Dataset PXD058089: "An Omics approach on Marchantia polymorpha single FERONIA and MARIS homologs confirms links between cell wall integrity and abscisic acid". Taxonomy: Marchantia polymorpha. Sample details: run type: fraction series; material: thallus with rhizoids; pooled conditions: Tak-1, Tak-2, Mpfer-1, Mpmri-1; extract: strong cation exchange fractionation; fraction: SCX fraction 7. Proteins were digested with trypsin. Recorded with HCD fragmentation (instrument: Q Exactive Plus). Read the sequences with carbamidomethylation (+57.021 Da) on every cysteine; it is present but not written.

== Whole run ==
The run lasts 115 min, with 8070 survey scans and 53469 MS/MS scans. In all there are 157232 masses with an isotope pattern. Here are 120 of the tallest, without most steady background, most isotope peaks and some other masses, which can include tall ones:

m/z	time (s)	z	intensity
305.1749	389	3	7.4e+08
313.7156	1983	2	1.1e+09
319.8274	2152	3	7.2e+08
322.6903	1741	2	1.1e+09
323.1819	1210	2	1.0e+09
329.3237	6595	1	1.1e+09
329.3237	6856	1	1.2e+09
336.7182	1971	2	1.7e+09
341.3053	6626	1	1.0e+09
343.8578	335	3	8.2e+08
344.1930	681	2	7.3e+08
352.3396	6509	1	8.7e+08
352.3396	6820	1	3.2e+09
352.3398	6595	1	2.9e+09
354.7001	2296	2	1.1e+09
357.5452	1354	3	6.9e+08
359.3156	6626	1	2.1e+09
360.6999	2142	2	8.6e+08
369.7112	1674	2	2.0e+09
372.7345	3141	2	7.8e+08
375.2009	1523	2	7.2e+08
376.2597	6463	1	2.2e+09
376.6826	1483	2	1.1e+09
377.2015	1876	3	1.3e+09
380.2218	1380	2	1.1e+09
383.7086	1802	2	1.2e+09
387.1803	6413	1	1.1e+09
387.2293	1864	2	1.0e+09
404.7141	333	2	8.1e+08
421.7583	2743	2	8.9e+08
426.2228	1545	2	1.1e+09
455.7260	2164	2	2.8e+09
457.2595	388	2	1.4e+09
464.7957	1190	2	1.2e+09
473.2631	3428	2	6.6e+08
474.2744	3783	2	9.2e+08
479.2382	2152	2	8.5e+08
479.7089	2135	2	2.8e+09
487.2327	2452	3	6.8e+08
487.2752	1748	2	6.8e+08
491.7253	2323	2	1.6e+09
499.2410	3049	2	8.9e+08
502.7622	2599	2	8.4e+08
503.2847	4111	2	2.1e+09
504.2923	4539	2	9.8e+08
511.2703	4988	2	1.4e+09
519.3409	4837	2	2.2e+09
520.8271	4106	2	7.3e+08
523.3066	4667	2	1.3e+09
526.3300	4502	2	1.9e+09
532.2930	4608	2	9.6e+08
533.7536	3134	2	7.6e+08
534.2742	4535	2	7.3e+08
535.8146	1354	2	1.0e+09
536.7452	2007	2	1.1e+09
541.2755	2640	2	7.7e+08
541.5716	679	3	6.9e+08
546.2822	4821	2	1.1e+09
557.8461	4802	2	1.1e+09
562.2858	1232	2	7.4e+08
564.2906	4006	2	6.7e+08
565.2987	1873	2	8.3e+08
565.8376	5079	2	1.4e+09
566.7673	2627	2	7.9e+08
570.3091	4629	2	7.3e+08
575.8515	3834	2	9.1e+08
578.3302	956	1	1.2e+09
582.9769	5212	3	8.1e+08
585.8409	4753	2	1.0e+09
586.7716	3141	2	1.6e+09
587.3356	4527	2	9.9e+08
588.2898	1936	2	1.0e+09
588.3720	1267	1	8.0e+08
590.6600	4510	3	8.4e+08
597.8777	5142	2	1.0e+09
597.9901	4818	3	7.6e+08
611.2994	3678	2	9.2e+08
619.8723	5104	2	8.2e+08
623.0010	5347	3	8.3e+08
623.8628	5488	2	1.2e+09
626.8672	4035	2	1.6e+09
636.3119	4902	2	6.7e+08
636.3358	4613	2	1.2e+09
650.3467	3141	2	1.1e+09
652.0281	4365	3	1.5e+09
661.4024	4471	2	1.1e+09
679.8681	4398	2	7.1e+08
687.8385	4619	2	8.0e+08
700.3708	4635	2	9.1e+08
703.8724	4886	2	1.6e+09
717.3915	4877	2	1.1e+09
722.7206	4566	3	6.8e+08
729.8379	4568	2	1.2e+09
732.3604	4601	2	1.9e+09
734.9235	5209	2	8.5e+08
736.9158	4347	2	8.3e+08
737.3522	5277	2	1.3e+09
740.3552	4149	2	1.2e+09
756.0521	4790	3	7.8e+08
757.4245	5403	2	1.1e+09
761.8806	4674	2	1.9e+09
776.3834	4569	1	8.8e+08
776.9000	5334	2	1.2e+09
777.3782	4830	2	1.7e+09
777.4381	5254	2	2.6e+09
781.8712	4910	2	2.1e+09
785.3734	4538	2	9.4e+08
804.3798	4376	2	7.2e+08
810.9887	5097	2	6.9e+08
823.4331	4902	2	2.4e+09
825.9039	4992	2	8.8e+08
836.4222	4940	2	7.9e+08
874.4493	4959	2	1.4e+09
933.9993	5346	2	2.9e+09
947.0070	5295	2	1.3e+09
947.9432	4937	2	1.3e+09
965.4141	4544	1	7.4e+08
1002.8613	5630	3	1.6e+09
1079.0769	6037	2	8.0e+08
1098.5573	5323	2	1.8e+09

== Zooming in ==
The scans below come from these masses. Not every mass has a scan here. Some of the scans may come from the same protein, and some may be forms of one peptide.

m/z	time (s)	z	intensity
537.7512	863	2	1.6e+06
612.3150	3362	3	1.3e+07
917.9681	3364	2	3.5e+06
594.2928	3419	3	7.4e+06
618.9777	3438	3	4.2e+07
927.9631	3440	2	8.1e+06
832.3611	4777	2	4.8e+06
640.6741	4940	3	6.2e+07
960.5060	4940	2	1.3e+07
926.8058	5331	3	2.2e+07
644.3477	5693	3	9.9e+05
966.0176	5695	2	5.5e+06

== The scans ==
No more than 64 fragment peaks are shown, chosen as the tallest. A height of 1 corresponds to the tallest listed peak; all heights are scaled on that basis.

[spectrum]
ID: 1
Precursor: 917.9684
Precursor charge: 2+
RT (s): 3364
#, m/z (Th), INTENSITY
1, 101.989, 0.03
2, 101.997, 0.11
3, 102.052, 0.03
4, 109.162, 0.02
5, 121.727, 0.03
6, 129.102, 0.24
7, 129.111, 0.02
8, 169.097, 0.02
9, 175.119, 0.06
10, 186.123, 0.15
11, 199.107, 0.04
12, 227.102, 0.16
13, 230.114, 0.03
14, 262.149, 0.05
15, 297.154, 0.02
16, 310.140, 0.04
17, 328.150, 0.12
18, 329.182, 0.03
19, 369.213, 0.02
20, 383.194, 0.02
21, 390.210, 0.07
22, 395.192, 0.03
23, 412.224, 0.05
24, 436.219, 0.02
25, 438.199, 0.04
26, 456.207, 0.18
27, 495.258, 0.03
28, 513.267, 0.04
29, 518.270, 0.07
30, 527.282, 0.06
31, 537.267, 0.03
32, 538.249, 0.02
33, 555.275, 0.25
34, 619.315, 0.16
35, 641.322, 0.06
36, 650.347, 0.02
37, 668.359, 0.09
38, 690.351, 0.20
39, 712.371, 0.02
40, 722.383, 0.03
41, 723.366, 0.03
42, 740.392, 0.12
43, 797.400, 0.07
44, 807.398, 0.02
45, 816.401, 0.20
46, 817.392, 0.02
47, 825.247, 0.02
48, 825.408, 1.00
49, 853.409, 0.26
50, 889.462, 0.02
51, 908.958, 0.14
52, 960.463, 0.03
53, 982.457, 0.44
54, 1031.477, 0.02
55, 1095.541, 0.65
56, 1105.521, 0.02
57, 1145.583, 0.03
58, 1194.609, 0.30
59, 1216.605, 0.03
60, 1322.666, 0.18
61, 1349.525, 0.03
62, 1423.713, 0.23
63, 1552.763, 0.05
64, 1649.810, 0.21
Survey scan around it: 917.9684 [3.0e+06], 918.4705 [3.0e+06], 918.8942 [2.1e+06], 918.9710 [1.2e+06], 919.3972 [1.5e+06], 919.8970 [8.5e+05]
Suggested sequence: GKPETQVIEYATQQSR
ID confidence: 0.99
Matched peaks: 169.097 [b2-NH3], 175.119 [y1], 186.123 [b2], 199.107 [PE-CO internal], 227.102 [PE internal], 230.114 [TQ internal], 262.149 [y2], 310.140 [PET-H2O internal], 328.150 [PET internal], 329.182 [TQV internal], 390.210 [y3], 395.192 [b4-NH3], 412.224 [b4], 456.207 [PETQ internal], 495.258 [b5-H2O], 513.267 [b5], 518.270 [y4], 555.275 [PETQV internal], 619.315 [y5], 641.322 [b6], 668.359 [PETQVI internal], 690.351 [y6], 722.383 [b7-H2O], 723.366 [b13++], 740.392 [b7], 816.401 [y14-H2O++], 825.408 [y14++], 853.409 [y7], 889.462 [y15++], 908.958 [precursor-H2O++], 982.457 [y8], 1095.541 [y9], 1145.583 [b10], 1194.609 [y10], 1322.666 [y11], 1423.713 [y12], 1552.763 [y13], 1649.810 [y14]

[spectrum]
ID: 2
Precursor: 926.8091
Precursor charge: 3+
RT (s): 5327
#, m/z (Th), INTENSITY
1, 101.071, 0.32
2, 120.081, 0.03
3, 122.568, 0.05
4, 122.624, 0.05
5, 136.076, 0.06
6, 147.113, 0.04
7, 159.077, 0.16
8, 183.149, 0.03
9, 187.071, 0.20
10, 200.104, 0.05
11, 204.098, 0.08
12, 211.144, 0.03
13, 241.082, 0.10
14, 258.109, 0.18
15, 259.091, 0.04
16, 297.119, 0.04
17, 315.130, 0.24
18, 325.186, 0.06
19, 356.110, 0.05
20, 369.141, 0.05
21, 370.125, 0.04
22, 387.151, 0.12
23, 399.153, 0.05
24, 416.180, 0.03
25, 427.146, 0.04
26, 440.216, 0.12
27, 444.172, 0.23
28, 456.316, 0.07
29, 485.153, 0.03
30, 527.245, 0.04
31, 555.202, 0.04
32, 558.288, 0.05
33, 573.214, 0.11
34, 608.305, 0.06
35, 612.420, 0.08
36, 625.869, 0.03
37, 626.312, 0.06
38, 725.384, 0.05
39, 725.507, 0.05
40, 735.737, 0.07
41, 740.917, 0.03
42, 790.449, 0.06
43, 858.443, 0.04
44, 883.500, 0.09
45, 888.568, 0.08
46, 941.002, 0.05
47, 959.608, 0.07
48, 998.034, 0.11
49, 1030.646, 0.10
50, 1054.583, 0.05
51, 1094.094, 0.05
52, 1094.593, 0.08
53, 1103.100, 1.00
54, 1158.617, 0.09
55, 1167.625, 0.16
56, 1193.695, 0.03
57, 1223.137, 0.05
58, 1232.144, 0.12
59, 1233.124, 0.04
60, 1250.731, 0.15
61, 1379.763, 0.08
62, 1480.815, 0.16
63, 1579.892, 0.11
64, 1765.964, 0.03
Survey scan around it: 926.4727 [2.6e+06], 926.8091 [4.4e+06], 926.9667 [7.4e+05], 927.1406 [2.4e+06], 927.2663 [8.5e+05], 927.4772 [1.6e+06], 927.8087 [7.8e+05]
Suggested sequence: DAQEEPLNDSVVTEGYAAYIRPVLK via the M+1 peak
ID confidence: 0.99
Matched peaks: 101.071 [immonium Q], 136.076 [immonium Y], 147.113 [y1], 159.077 [a2], 183.149 [PL-CO internal], 187.071 [b2], 200.104 [AQ internal], 211.144 [PL internal], 241.082 [EE-H2O internal], 258.109 [QE internal], 259.091 [EE internal], 297.119 [b3-H2O], 315.130 [b3], 325.186 [PLN internal], 369.141 [QEE-H2O internal], 387.151 [QEE internal], 416.180 [a4], 427.146 [b4-NH3], 440.216 [PLND internal], 444.172 [b4], 456.316 [y4], 527.245 [PLNDS internal], 555.202 [b5-H2O], 573.214 [b5], 612.420 [y5], 625.869 [y11++], 626.312 [PLNDSV internal], 725.507 [y6], 740.917 [y13++], 790.449 [y14++], 883.500 [y16++], 888.568 [y7], 941.002 [y17++], 959.608 [y8], 998.034 [y18++], 1030.646 [y9], 1054.583 [y19++], 1094.094 [y20-H2O++], 1094.593 [y20-NH3++], 1103.100 [y20++], 1158.617 [y21-H2O++], 1167.625 [y21++], 1193.695 [y10], 1223.137 [y22-H2O++], 1232.144 [y22++], 1250.731 [y11], 1379.763 [y12], 1480.815 [y13], 1579.892 [y14], 1765.964 [y16]

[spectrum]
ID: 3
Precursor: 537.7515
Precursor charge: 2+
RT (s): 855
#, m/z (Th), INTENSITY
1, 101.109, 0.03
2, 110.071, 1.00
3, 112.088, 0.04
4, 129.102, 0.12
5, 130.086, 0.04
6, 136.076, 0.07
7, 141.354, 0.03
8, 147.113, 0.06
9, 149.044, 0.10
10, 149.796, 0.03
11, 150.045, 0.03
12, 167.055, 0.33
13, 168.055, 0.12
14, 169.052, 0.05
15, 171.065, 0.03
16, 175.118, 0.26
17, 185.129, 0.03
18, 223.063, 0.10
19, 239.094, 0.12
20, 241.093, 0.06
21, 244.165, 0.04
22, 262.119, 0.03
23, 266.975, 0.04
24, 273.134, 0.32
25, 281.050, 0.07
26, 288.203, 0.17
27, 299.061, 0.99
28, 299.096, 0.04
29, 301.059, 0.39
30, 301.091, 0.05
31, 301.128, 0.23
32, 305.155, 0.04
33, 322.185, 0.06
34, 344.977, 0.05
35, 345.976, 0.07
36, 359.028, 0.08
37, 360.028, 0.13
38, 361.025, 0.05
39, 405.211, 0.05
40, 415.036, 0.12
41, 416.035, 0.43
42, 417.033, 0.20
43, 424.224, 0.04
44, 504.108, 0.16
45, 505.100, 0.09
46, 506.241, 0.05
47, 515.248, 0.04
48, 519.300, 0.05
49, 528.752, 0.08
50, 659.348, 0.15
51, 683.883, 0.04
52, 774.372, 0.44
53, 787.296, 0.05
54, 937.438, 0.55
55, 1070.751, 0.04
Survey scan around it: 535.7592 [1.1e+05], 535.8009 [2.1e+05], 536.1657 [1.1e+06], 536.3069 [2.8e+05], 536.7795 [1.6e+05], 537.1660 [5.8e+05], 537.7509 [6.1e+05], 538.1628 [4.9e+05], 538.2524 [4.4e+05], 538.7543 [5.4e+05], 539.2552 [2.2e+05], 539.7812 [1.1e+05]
Suggested sequence: HYDNQELR
ID confidence: 0.99
Matched peaks: 110.071 [immonium H], 112.088 [immonium R-NH3], 136.076 [immonium Y], 175.118 [y1], 273.134 [a2], 288.203 [y2], 301.128 [b2], 528.752 [precursor-H2O++], 659.348 [y5], 774.372 [y6], 787.296 [b6], 937.438 [y7]

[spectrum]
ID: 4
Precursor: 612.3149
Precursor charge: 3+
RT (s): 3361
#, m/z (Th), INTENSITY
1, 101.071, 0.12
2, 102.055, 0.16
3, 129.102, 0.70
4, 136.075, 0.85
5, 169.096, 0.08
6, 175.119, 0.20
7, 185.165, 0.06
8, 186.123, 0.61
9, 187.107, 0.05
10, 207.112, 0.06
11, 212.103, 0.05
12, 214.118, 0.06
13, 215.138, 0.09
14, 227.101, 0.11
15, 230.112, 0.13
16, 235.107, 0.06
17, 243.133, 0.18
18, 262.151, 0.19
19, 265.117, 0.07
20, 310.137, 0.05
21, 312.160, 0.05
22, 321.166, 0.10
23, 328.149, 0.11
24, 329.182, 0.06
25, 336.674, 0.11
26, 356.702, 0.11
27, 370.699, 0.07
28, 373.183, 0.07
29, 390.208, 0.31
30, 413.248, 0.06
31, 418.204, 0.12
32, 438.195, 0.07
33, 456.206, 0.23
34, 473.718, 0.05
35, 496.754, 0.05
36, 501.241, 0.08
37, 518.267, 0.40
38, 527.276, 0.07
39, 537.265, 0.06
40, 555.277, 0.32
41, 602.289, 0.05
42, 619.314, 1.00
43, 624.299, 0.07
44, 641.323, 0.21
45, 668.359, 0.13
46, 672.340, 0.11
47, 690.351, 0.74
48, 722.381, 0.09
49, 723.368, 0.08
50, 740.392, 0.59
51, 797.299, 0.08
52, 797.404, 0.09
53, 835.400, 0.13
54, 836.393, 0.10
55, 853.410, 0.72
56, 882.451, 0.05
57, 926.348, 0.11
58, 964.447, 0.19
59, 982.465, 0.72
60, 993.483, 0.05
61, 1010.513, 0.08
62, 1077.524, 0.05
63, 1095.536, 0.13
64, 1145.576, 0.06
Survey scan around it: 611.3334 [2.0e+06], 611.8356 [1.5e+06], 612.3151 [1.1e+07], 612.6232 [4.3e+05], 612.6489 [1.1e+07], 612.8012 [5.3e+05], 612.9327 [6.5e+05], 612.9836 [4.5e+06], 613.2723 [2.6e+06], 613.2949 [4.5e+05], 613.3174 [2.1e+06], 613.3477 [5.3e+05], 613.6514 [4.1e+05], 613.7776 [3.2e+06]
The same neutral mass as scan 1, in a different charge state and at about the same time. Recurring here: scan 1's y2, y3, y4, y5, y6, y7, y8 and y9.
Suggested sequence: GKPETQVIEYATQQSR
ID confidence: 0.99
Matched peaks: 101.071 [immonium Q], 102.055 [immonium E], 136.075 [immonium Y], 169.096 [b2-NH3], 175.119 [y1], 186.123 [b2], 207.112 [YA-CO internal], 212.103 [TQ-H2O internal], 215.138 [IE-CO internal], 227.101 [PE internal], 230.112 [TQ internal], 235.107 [YA internal], 243.133 [IE internal], 262.151 [y2], 310.137 [PET-H2O internal], 312.160 [b6-H2O++], 321.166 [b6++], 328.149 [PET internal], 329.182 [TQV internal], 336.674 [y6-H2O++], 370.699 [b7++], 373.183 [y3-NH3], 390.208 [y3], 418.204 [y7-H2O++], 456.206 [PETQ internal], 501.241 [y4-NH3], 518.267 [y4], 555.277 [PETQV internal], 602.289 [y5-NH3], 619.314 [y5], 624.299 [b6-NH3], 641.323 [b6], 668.359 [PETQVI internal], 672.340 [y6-H2O], 690.351 [y6], 722.381 [b7-H2O], 723.368 [b13++], 740.392 [b7], 835.400 [y7-H2O], 836.393 [y7-NH3], 853.410 [y7], 964.447 [y8-H2O], 982.465 [y8], 1077.524 [y9-H2O], 1095.536 [y9], 1145.576 [b10]

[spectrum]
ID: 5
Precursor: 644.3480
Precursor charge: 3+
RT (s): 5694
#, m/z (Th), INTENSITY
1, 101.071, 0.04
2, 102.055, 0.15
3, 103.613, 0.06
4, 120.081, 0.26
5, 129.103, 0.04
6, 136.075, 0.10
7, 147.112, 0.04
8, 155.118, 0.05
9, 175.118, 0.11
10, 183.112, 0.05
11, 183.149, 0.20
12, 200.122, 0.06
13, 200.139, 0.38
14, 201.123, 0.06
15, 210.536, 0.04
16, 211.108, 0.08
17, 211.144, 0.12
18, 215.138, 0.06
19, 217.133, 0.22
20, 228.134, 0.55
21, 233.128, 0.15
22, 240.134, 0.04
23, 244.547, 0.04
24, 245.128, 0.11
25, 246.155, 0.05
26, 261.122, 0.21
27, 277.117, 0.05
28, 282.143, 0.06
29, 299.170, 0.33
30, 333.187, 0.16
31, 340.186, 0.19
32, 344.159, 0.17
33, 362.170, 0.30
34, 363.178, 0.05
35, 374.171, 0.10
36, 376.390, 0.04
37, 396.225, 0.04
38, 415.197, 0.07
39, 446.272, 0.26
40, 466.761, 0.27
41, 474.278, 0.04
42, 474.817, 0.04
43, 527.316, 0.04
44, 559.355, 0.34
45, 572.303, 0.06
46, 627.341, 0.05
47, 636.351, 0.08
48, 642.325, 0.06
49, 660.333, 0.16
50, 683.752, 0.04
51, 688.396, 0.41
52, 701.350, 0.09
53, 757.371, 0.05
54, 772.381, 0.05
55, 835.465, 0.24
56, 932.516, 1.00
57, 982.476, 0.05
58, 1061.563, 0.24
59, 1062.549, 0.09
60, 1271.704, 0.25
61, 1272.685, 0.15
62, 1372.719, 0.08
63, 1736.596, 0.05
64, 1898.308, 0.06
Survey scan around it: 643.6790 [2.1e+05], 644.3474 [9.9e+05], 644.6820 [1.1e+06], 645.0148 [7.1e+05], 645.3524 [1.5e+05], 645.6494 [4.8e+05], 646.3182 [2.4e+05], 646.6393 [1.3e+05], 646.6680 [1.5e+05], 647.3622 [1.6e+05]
Suggested sequence: NLAPYTPIEPFEILSAR
ID confidence: 0.99
Matched peaks: 102.055 [immonium E], 120.081 [immonium F], 136.075 [immonium Y], 175.118 [y1], 183.112 [LS-H2O internal], 183.149 [PI-CO internal], 200.139 [a2], 201.123 [LS internal], 211.108 [b2-NH3], 211.144 [PI internal], 217.133 [PF-CO internal], 228.134 [b2], 233.128 [PY-CO internal], 245.128 [PF internal], 246.155 [y2], 261.122 [PY internal], 277.117 [FE internal], 282.143 [b3-NH3], 299.170 [b3], 333.187 [y3], 340.186 [PIE internal], 344.159 [PYT-H2O internal], 362.170 [PYT internal], 374.171 [EPF internal], 396.225 [b4], 446.272 [y4], 466.761 [y8++], 559.355 [y5], 572.303 [PYTPI internal], 627.341 [y11-H2O++], 636.351 [y11++], 642.325 [b6-H2O], 660.333 [b6], 688.396 [y6], 701.350 [PYTPIE internal], 835.465 [y7], 932.516 [y8], 982.476 [b9-NH3], 1061.563 [y9], 1271.704 [y11]

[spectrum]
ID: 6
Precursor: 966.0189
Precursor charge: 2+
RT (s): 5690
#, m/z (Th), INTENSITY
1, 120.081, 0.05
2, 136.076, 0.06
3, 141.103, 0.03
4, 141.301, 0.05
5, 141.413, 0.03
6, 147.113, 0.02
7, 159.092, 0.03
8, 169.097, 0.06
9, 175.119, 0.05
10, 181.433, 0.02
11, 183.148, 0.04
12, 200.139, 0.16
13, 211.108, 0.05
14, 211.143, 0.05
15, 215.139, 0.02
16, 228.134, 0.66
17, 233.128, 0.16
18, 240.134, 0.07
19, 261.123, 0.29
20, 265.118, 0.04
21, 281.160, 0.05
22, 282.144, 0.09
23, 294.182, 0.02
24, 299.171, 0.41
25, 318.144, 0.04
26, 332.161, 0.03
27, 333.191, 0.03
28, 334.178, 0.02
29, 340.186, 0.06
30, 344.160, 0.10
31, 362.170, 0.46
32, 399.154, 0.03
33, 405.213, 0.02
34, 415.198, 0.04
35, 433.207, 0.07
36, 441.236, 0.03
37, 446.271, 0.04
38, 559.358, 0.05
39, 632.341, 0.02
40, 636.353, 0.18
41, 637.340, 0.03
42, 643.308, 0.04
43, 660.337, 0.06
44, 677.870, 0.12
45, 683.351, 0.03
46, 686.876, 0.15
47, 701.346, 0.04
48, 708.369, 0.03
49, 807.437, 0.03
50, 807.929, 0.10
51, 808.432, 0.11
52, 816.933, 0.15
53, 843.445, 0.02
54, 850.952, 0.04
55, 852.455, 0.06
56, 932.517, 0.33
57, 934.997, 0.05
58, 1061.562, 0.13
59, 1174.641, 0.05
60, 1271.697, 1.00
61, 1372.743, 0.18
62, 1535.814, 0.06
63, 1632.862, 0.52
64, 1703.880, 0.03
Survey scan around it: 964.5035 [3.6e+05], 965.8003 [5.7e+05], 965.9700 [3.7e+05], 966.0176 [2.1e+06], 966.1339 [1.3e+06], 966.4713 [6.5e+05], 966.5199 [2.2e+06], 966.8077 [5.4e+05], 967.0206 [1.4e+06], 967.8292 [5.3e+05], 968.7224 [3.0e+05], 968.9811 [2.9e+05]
Same neutral mass as scan 5, at another charge and at about the same time. Recurring here: scan 5's y1, y3, y4, y5, y8, y9, y11 and y11++.
Suggested sequence: NLAPYTPIEPFEILSAR
ID confidence: 0.99
Matched peaks: 120.081 [immonium F], 136.076 [immonium Y], 141.103 [AP-CO internal], 169.097 [AP internal], 175.119 [y1], 183.148 [PI-CO internal], 200.139 [a2], 211.108 [b2-NH3], 211.143 [PI internal], 228.134 [b2], 233.128 [PY-CO internal], 261.123 [PY internal], 265.118 [YT internal], 281.160 [b3-H2O], 282.144 [b3-NH3], 299.171 [b3], 332.161 [APY internal], 333.191 [y3], 340.186 [PIE internal], 344.160 [PYT-H2O internal], 362.170 [PYT internal], 433.207 [APYT internal], 441.236 [TPIE internal], 446.271 [y4], 559.358 [y5], 632.341 [a6], 636.353 [y11++], 643.308 [b6-NH3], 660.337 [b6], 677.870 [y12-H2O++], 686.876 [y12++], 701.346 [PYTPIE internal], 807.929 [y14-H2O++], 808.432 [y14-H2O++ isotope], 816.933 [y14++], 843.445 [y15-H2O++], 852.455 [y15++], 932.517 [y8], 1061.562 [y9], 1174.641 [y10], 1271.697 [y11], 1372.743 [y12], 1535.814 [y13], 1632.862 [y14]

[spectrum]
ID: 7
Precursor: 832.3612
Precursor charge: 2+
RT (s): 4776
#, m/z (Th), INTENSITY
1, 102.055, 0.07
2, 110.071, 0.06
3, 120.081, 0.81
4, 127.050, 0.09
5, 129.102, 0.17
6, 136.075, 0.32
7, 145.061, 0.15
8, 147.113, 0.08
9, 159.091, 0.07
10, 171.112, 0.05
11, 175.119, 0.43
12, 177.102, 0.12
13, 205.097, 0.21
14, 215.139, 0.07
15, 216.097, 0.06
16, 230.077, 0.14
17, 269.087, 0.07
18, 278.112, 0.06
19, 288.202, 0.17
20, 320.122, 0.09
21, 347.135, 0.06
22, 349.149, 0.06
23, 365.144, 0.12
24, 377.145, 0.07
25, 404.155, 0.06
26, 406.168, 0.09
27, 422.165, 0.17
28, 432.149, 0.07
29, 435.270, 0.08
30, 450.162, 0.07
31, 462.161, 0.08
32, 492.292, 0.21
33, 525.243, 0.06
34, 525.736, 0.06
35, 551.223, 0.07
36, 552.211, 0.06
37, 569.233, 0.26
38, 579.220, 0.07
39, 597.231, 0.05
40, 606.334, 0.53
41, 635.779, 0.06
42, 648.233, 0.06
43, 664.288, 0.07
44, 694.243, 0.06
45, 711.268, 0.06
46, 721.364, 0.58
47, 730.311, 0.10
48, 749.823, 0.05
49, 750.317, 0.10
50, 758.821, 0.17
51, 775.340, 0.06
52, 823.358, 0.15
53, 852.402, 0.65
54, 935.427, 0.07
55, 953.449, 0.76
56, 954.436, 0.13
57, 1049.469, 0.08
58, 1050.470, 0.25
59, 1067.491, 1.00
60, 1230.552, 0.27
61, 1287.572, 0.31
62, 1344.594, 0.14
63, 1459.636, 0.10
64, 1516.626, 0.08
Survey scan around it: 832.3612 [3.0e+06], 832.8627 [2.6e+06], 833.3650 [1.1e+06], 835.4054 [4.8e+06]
Suggested sequence: FGN[Deamidated]GGYNTMDNGFLR
ID confidence: 0.99
Matched peaks: 120.081 [immonium F], 136.075 [immonium Y], 175.119 [y1], 177.102 [a2], 205.097 [b2], 216.097 [NT internal], 230.077 [DN internal], 278.112 [YN internal], 288.202 [y2], 320.122 [b3], 347.135 [NTM internal], 349.149 [a4], 377.145 [b4], 435.270 [y3], 462.161 [NTMD internal], 492.292 [y4], 525.243 [y9-H2O++], 525.736 [y9-NH3++], 569.233 [a6], 579.220 [b6-H2O], 597.231 [b6], 606.334 [y5], 635.779 [y11-NH3++], 664.288 [y12-NH3++], 694.243 [b7-NH3], 711.268 [b7], 721.364 [y6], 730.311 [y13++], 749.823 [y14-H2O++], 750.317 [y14-NH3++], 758.821 [y14++], 823.358 [precursor-H2O++], 852.402 [y7], 935.427 [y8-H2O], 953.449 [y8], 1049.469 [y9-H2O], 1050.470 [y9-NH3], 1067.491 [y9], 1230.552 [y10], 1287.572 [y11], 1344.594 [y12], 1459.636 [y13]

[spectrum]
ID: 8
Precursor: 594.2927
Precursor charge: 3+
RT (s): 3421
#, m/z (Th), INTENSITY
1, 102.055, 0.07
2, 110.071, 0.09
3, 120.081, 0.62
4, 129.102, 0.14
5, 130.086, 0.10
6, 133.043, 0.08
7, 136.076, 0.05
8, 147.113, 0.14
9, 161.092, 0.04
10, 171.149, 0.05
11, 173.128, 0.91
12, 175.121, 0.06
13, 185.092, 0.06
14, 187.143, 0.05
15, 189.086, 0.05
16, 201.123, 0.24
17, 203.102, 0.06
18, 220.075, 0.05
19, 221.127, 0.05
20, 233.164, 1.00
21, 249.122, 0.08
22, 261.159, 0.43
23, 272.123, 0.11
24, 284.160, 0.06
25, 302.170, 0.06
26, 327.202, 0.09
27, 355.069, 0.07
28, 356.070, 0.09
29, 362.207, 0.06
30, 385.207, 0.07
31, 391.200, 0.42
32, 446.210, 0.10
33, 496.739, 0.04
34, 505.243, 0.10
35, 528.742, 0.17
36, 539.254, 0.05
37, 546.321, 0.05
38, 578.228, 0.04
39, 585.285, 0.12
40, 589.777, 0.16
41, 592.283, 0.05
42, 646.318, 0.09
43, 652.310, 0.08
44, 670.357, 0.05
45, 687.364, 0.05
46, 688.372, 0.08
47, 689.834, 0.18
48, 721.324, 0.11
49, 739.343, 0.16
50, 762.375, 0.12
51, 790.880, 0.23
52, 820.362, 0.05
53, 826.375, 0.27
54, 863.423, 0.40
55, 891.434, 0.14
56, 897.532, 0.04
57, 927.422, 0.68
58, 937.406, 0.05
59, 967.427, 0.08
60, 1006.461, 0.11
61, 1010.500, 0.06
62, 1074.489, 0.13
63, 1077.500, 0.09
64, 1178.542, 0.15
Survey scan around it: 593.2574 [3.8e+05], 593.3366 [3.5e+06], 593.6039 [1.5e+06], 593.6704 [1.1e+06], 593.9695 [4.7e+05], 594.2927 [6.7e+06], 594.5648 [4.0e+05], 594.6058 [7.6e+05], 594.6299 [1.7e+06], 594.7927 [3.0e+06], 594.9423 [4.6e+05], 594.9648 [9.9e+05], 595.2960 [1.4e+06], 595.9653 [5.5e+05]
Suggested sequence: SITTSITADGIEECRK
ID confidence: 0.90
Matched peaks: 102.055 [immonium E], 129.102 [y1-H2O], 130.086 [y1-NH3], 133.043 [immonium C(cam)], 147.113 [y1], 173.128 [a2], 201.123 [b2], 284.160 [b3-H2O], 302.170 [b3], 385.207 [b4-H2O], 539.254 [y9++], 589.777 [y10++], 592.283 [y4], 646.318 [y11++], 689.834 [y12++], 721.324 [y5], 790.880 [y14++], 891.434 [y7], 1006.461 [y8], 1077.500 [y9], 1178.542 [y10]

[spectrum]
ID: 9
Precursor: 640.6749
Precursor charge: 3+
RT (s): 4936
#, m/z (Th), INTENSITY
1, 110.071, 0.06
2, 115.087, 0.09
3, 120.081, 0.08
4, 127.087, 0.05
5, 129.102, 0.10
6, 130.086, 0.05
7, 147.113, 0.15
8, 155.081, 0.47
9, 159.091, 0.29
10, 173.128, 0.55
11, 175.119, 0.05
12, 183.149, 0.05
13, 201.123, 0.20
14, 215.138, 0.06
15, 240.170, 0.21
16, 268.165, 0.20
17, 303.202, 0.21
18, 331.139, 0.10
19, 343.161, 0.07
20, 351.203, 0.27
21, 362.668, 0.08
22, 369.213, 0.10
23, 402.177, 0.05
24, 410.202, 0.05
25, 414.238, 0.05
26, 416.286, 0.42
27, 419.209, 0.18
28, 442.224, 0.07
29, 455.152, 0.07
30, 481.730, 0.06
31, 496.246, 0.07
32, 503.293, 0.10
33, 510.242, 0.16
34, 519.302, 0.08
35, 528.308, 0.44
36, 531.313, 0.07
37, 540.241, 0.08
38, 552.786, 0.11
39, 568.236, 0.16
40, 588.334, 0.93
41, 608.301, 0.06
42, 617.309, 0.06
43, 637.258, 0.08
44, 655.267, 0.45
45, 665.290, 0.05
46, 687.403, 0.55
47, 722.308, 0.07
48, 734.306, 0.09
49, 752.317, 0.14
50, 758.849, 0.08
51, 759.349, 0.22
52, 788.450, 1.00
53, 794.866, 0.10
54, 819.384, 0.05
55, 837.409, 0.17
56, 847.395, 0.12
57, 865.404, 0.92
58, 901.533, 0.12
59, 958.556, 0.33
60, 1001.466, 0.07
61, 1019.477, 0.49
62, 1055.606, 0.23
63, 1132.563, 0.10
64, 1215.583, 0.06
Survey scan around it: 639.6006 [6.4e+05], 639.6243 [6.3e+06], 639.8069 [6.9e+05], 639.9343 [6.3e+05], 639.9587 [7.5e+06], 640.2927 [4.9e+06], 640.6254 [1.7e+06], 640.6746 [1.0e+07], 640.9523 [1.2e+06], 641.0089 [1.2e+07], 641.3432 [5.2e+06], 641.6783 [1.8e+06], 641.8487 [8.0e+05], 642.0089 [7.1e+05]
Suggested sequence: SLDDHSPLPGITVGDIGVK
ID confidence: 0.99
Matched peaks: 110.071 [immonium H], 127.087 [PG-CO internal], 129.102 [y1-H2O], 130.086 [y1-NH3], 147.113 [y1], 155.081 [PG internal], 173.128 [a2], 201.123 [b2], 215.138 [IT internal], 268.165 [LPG internal], 303.202 [y3], 343.161 [GDIG internal], 369.213 [PGIT internal], 416.286 [y4], 455.152 [DDHS internal], 481.730 [b9++], 510.242 [b10++], 519.302 [y11-H2O++], 528.308 [y11++], 531.313 [y5], 540.241 [a5], 568.236 [b5], 588.334 [y6], 608.301 [b12-H2O++], 617.309 [b12++], 637.258 [b6-H2O], 655.267 [b6], 687.403 [y7], 734.306 [b7-H2O], 752.317 [b7], 788.450 [y8], 837.409 [a8], 847.395 [b8-H2O], 865.404 [b8], 901.533 [y9], 958.556 [y10], 1001.466 [b10-H2O], 1019.477 [b10], 1055.606 [y11], 1132.563 [b11]

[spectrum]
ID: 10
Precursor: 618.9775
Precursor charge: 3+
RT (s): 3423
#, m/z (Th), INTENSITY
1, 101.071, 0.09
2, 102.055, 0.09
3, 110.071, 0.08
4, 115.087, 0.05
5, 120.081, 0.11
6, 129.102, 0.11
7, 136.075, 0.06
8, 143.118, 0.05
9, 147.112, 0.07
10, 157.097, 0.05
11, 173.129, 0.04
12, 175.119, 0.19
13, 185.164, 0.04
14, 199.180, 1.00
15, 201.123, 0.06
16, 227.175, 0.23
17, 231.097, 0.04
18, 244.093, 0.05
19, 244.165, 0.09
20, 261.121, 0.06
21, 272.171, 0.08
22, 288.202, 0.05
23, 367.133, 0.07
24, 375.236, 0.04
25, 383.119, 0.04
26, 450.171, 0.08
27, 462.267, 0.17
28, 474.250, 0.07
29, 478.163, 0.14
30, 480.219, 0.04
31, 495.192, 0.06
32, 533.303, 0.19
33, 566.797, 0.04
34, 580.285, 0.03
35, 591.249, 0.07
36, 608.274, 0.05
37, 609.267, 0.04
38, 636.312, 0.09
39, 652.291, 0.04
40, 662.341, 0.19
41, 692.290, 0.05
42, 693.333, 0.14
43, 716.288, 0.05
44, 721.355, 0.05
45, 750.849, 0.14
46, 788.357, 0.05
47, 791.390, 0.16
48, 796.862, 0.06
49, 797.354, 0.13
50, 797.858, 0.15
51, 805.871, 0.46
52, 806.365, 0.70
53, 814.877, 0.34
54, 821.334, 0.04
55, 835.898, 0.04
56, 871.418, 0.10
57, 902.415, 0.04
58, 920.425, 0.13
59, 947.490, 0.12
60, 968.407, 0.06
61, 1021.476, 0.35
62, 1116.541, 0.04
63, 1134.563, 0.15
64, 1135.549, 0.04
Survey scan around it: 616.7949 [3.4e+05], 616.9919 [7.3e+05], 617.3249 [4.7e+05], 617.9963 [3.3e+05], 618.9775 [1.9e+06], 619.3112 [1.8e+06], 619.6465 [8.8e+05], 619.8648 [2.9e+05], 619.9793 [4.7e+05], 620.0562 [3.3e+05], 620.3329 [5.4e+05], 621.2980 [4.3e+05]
Suggested sequence: LIQDNHLTEEEASSLR
ID confidence: 0.99
Matched peaks: 101.071 [immonium Q], 102.055 [immonium E], 110.071 [immonium H], 173.129 [SL-CO internal], 175.119 [y1], 199.180 [a2], 201.123 [SL internal], 227.175 [b2], 231.097 [TE internal], 244.093 [QD internal], 288.202 [y2], 367.133 [DNH internal], 375.236 [y3], 462.267 [y4], 480.219 [DNHL internal], 495.192 [QDNH internal], 533.303 [y5], 636.312 [y11++], 662.341 [y6], 693.333 [y12++], 721.355 [b6], 750.849 [y13++], 791.390 [y7], 805.871 [y14-H2O++], 806.365 [y14-NH3++], 814.877 [y14++], 871.418 [y15++], 902.415 [y8-H2O], 920.425 [y8], 1021.476 [y9], 1116.541 [y10-H2O], 1134.563 [y10]

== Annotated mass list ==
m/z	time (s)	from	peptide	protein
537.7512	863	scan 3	HYDNQELR	histidinol-phosphate transaminase (A0A176WT51)
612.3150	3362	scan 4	GKPETQVIEYATQQSR	Acyl-coenzyme A oxidase (A0A176W9Z7)
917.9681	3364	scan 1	GKPETQVIEYATQQSR	Acyl-coenzyme A oxidase (A0A176W9Z7)
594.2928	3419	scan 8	SITTSITADGIEECRK	Acyl-coenzyme A oxidase (A0A176W9Z7)
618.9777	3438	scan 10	LIQDNHLTEEEASSLR	Acyl-coenzyme A oxidase (A0A176W9Z7)
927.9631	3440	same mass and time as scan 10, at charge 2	LIQDNHLTEEEASSLR	Acyl-coenzyme A oxidase (A0A176W9Z7)
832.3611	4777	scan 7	FGN[Deamidated]GGYNTMDNGFLR	Acyl-coenzyme A oxidase (A0A176W9Z7)
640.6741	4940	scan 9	SLDDHSPLPGITVGDIGVK	Acyl-coenzyme A oxidase (A0A176W9Z7)
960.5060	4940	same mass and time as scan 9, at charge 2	SLDDHSPLPGITVGDIGVK	Acyl-coenzyme A oxidase (A0A176W9Z7)
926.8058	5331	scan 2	DAQEEPLNDSVVTEGYAAYIRPVLK via the M+1 peak	Acyl-coenzyme A oxidase (A0A176W9Z7)
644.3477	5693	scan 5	NLAPYTPIEPFEILSAR	histidinol-phosphate transaminase (A0A176WT51)
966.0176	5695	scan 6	NLAPYTPIEPFEILSAR	histidinol-phosphate transaminase (A0A176WT51)

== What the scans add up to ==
- Scans 1, 2, 4, 7, 8, 9 and 10: 6 peptides of Acyl-coenzyme A oxidase (AXG93_2090s1070, A0A176W9Z7). These scans cover residues 81-96, 228-261, 336-351, 400-415 and 650-674 of its 682 residues.
- Scans 3, 5 and 6: 2 peptides of histidinol-phosphate transaminase (AXG93_1154s1790, A0A176WT51). These scans cover residues 68-84 and 388-395 of its 419 residues.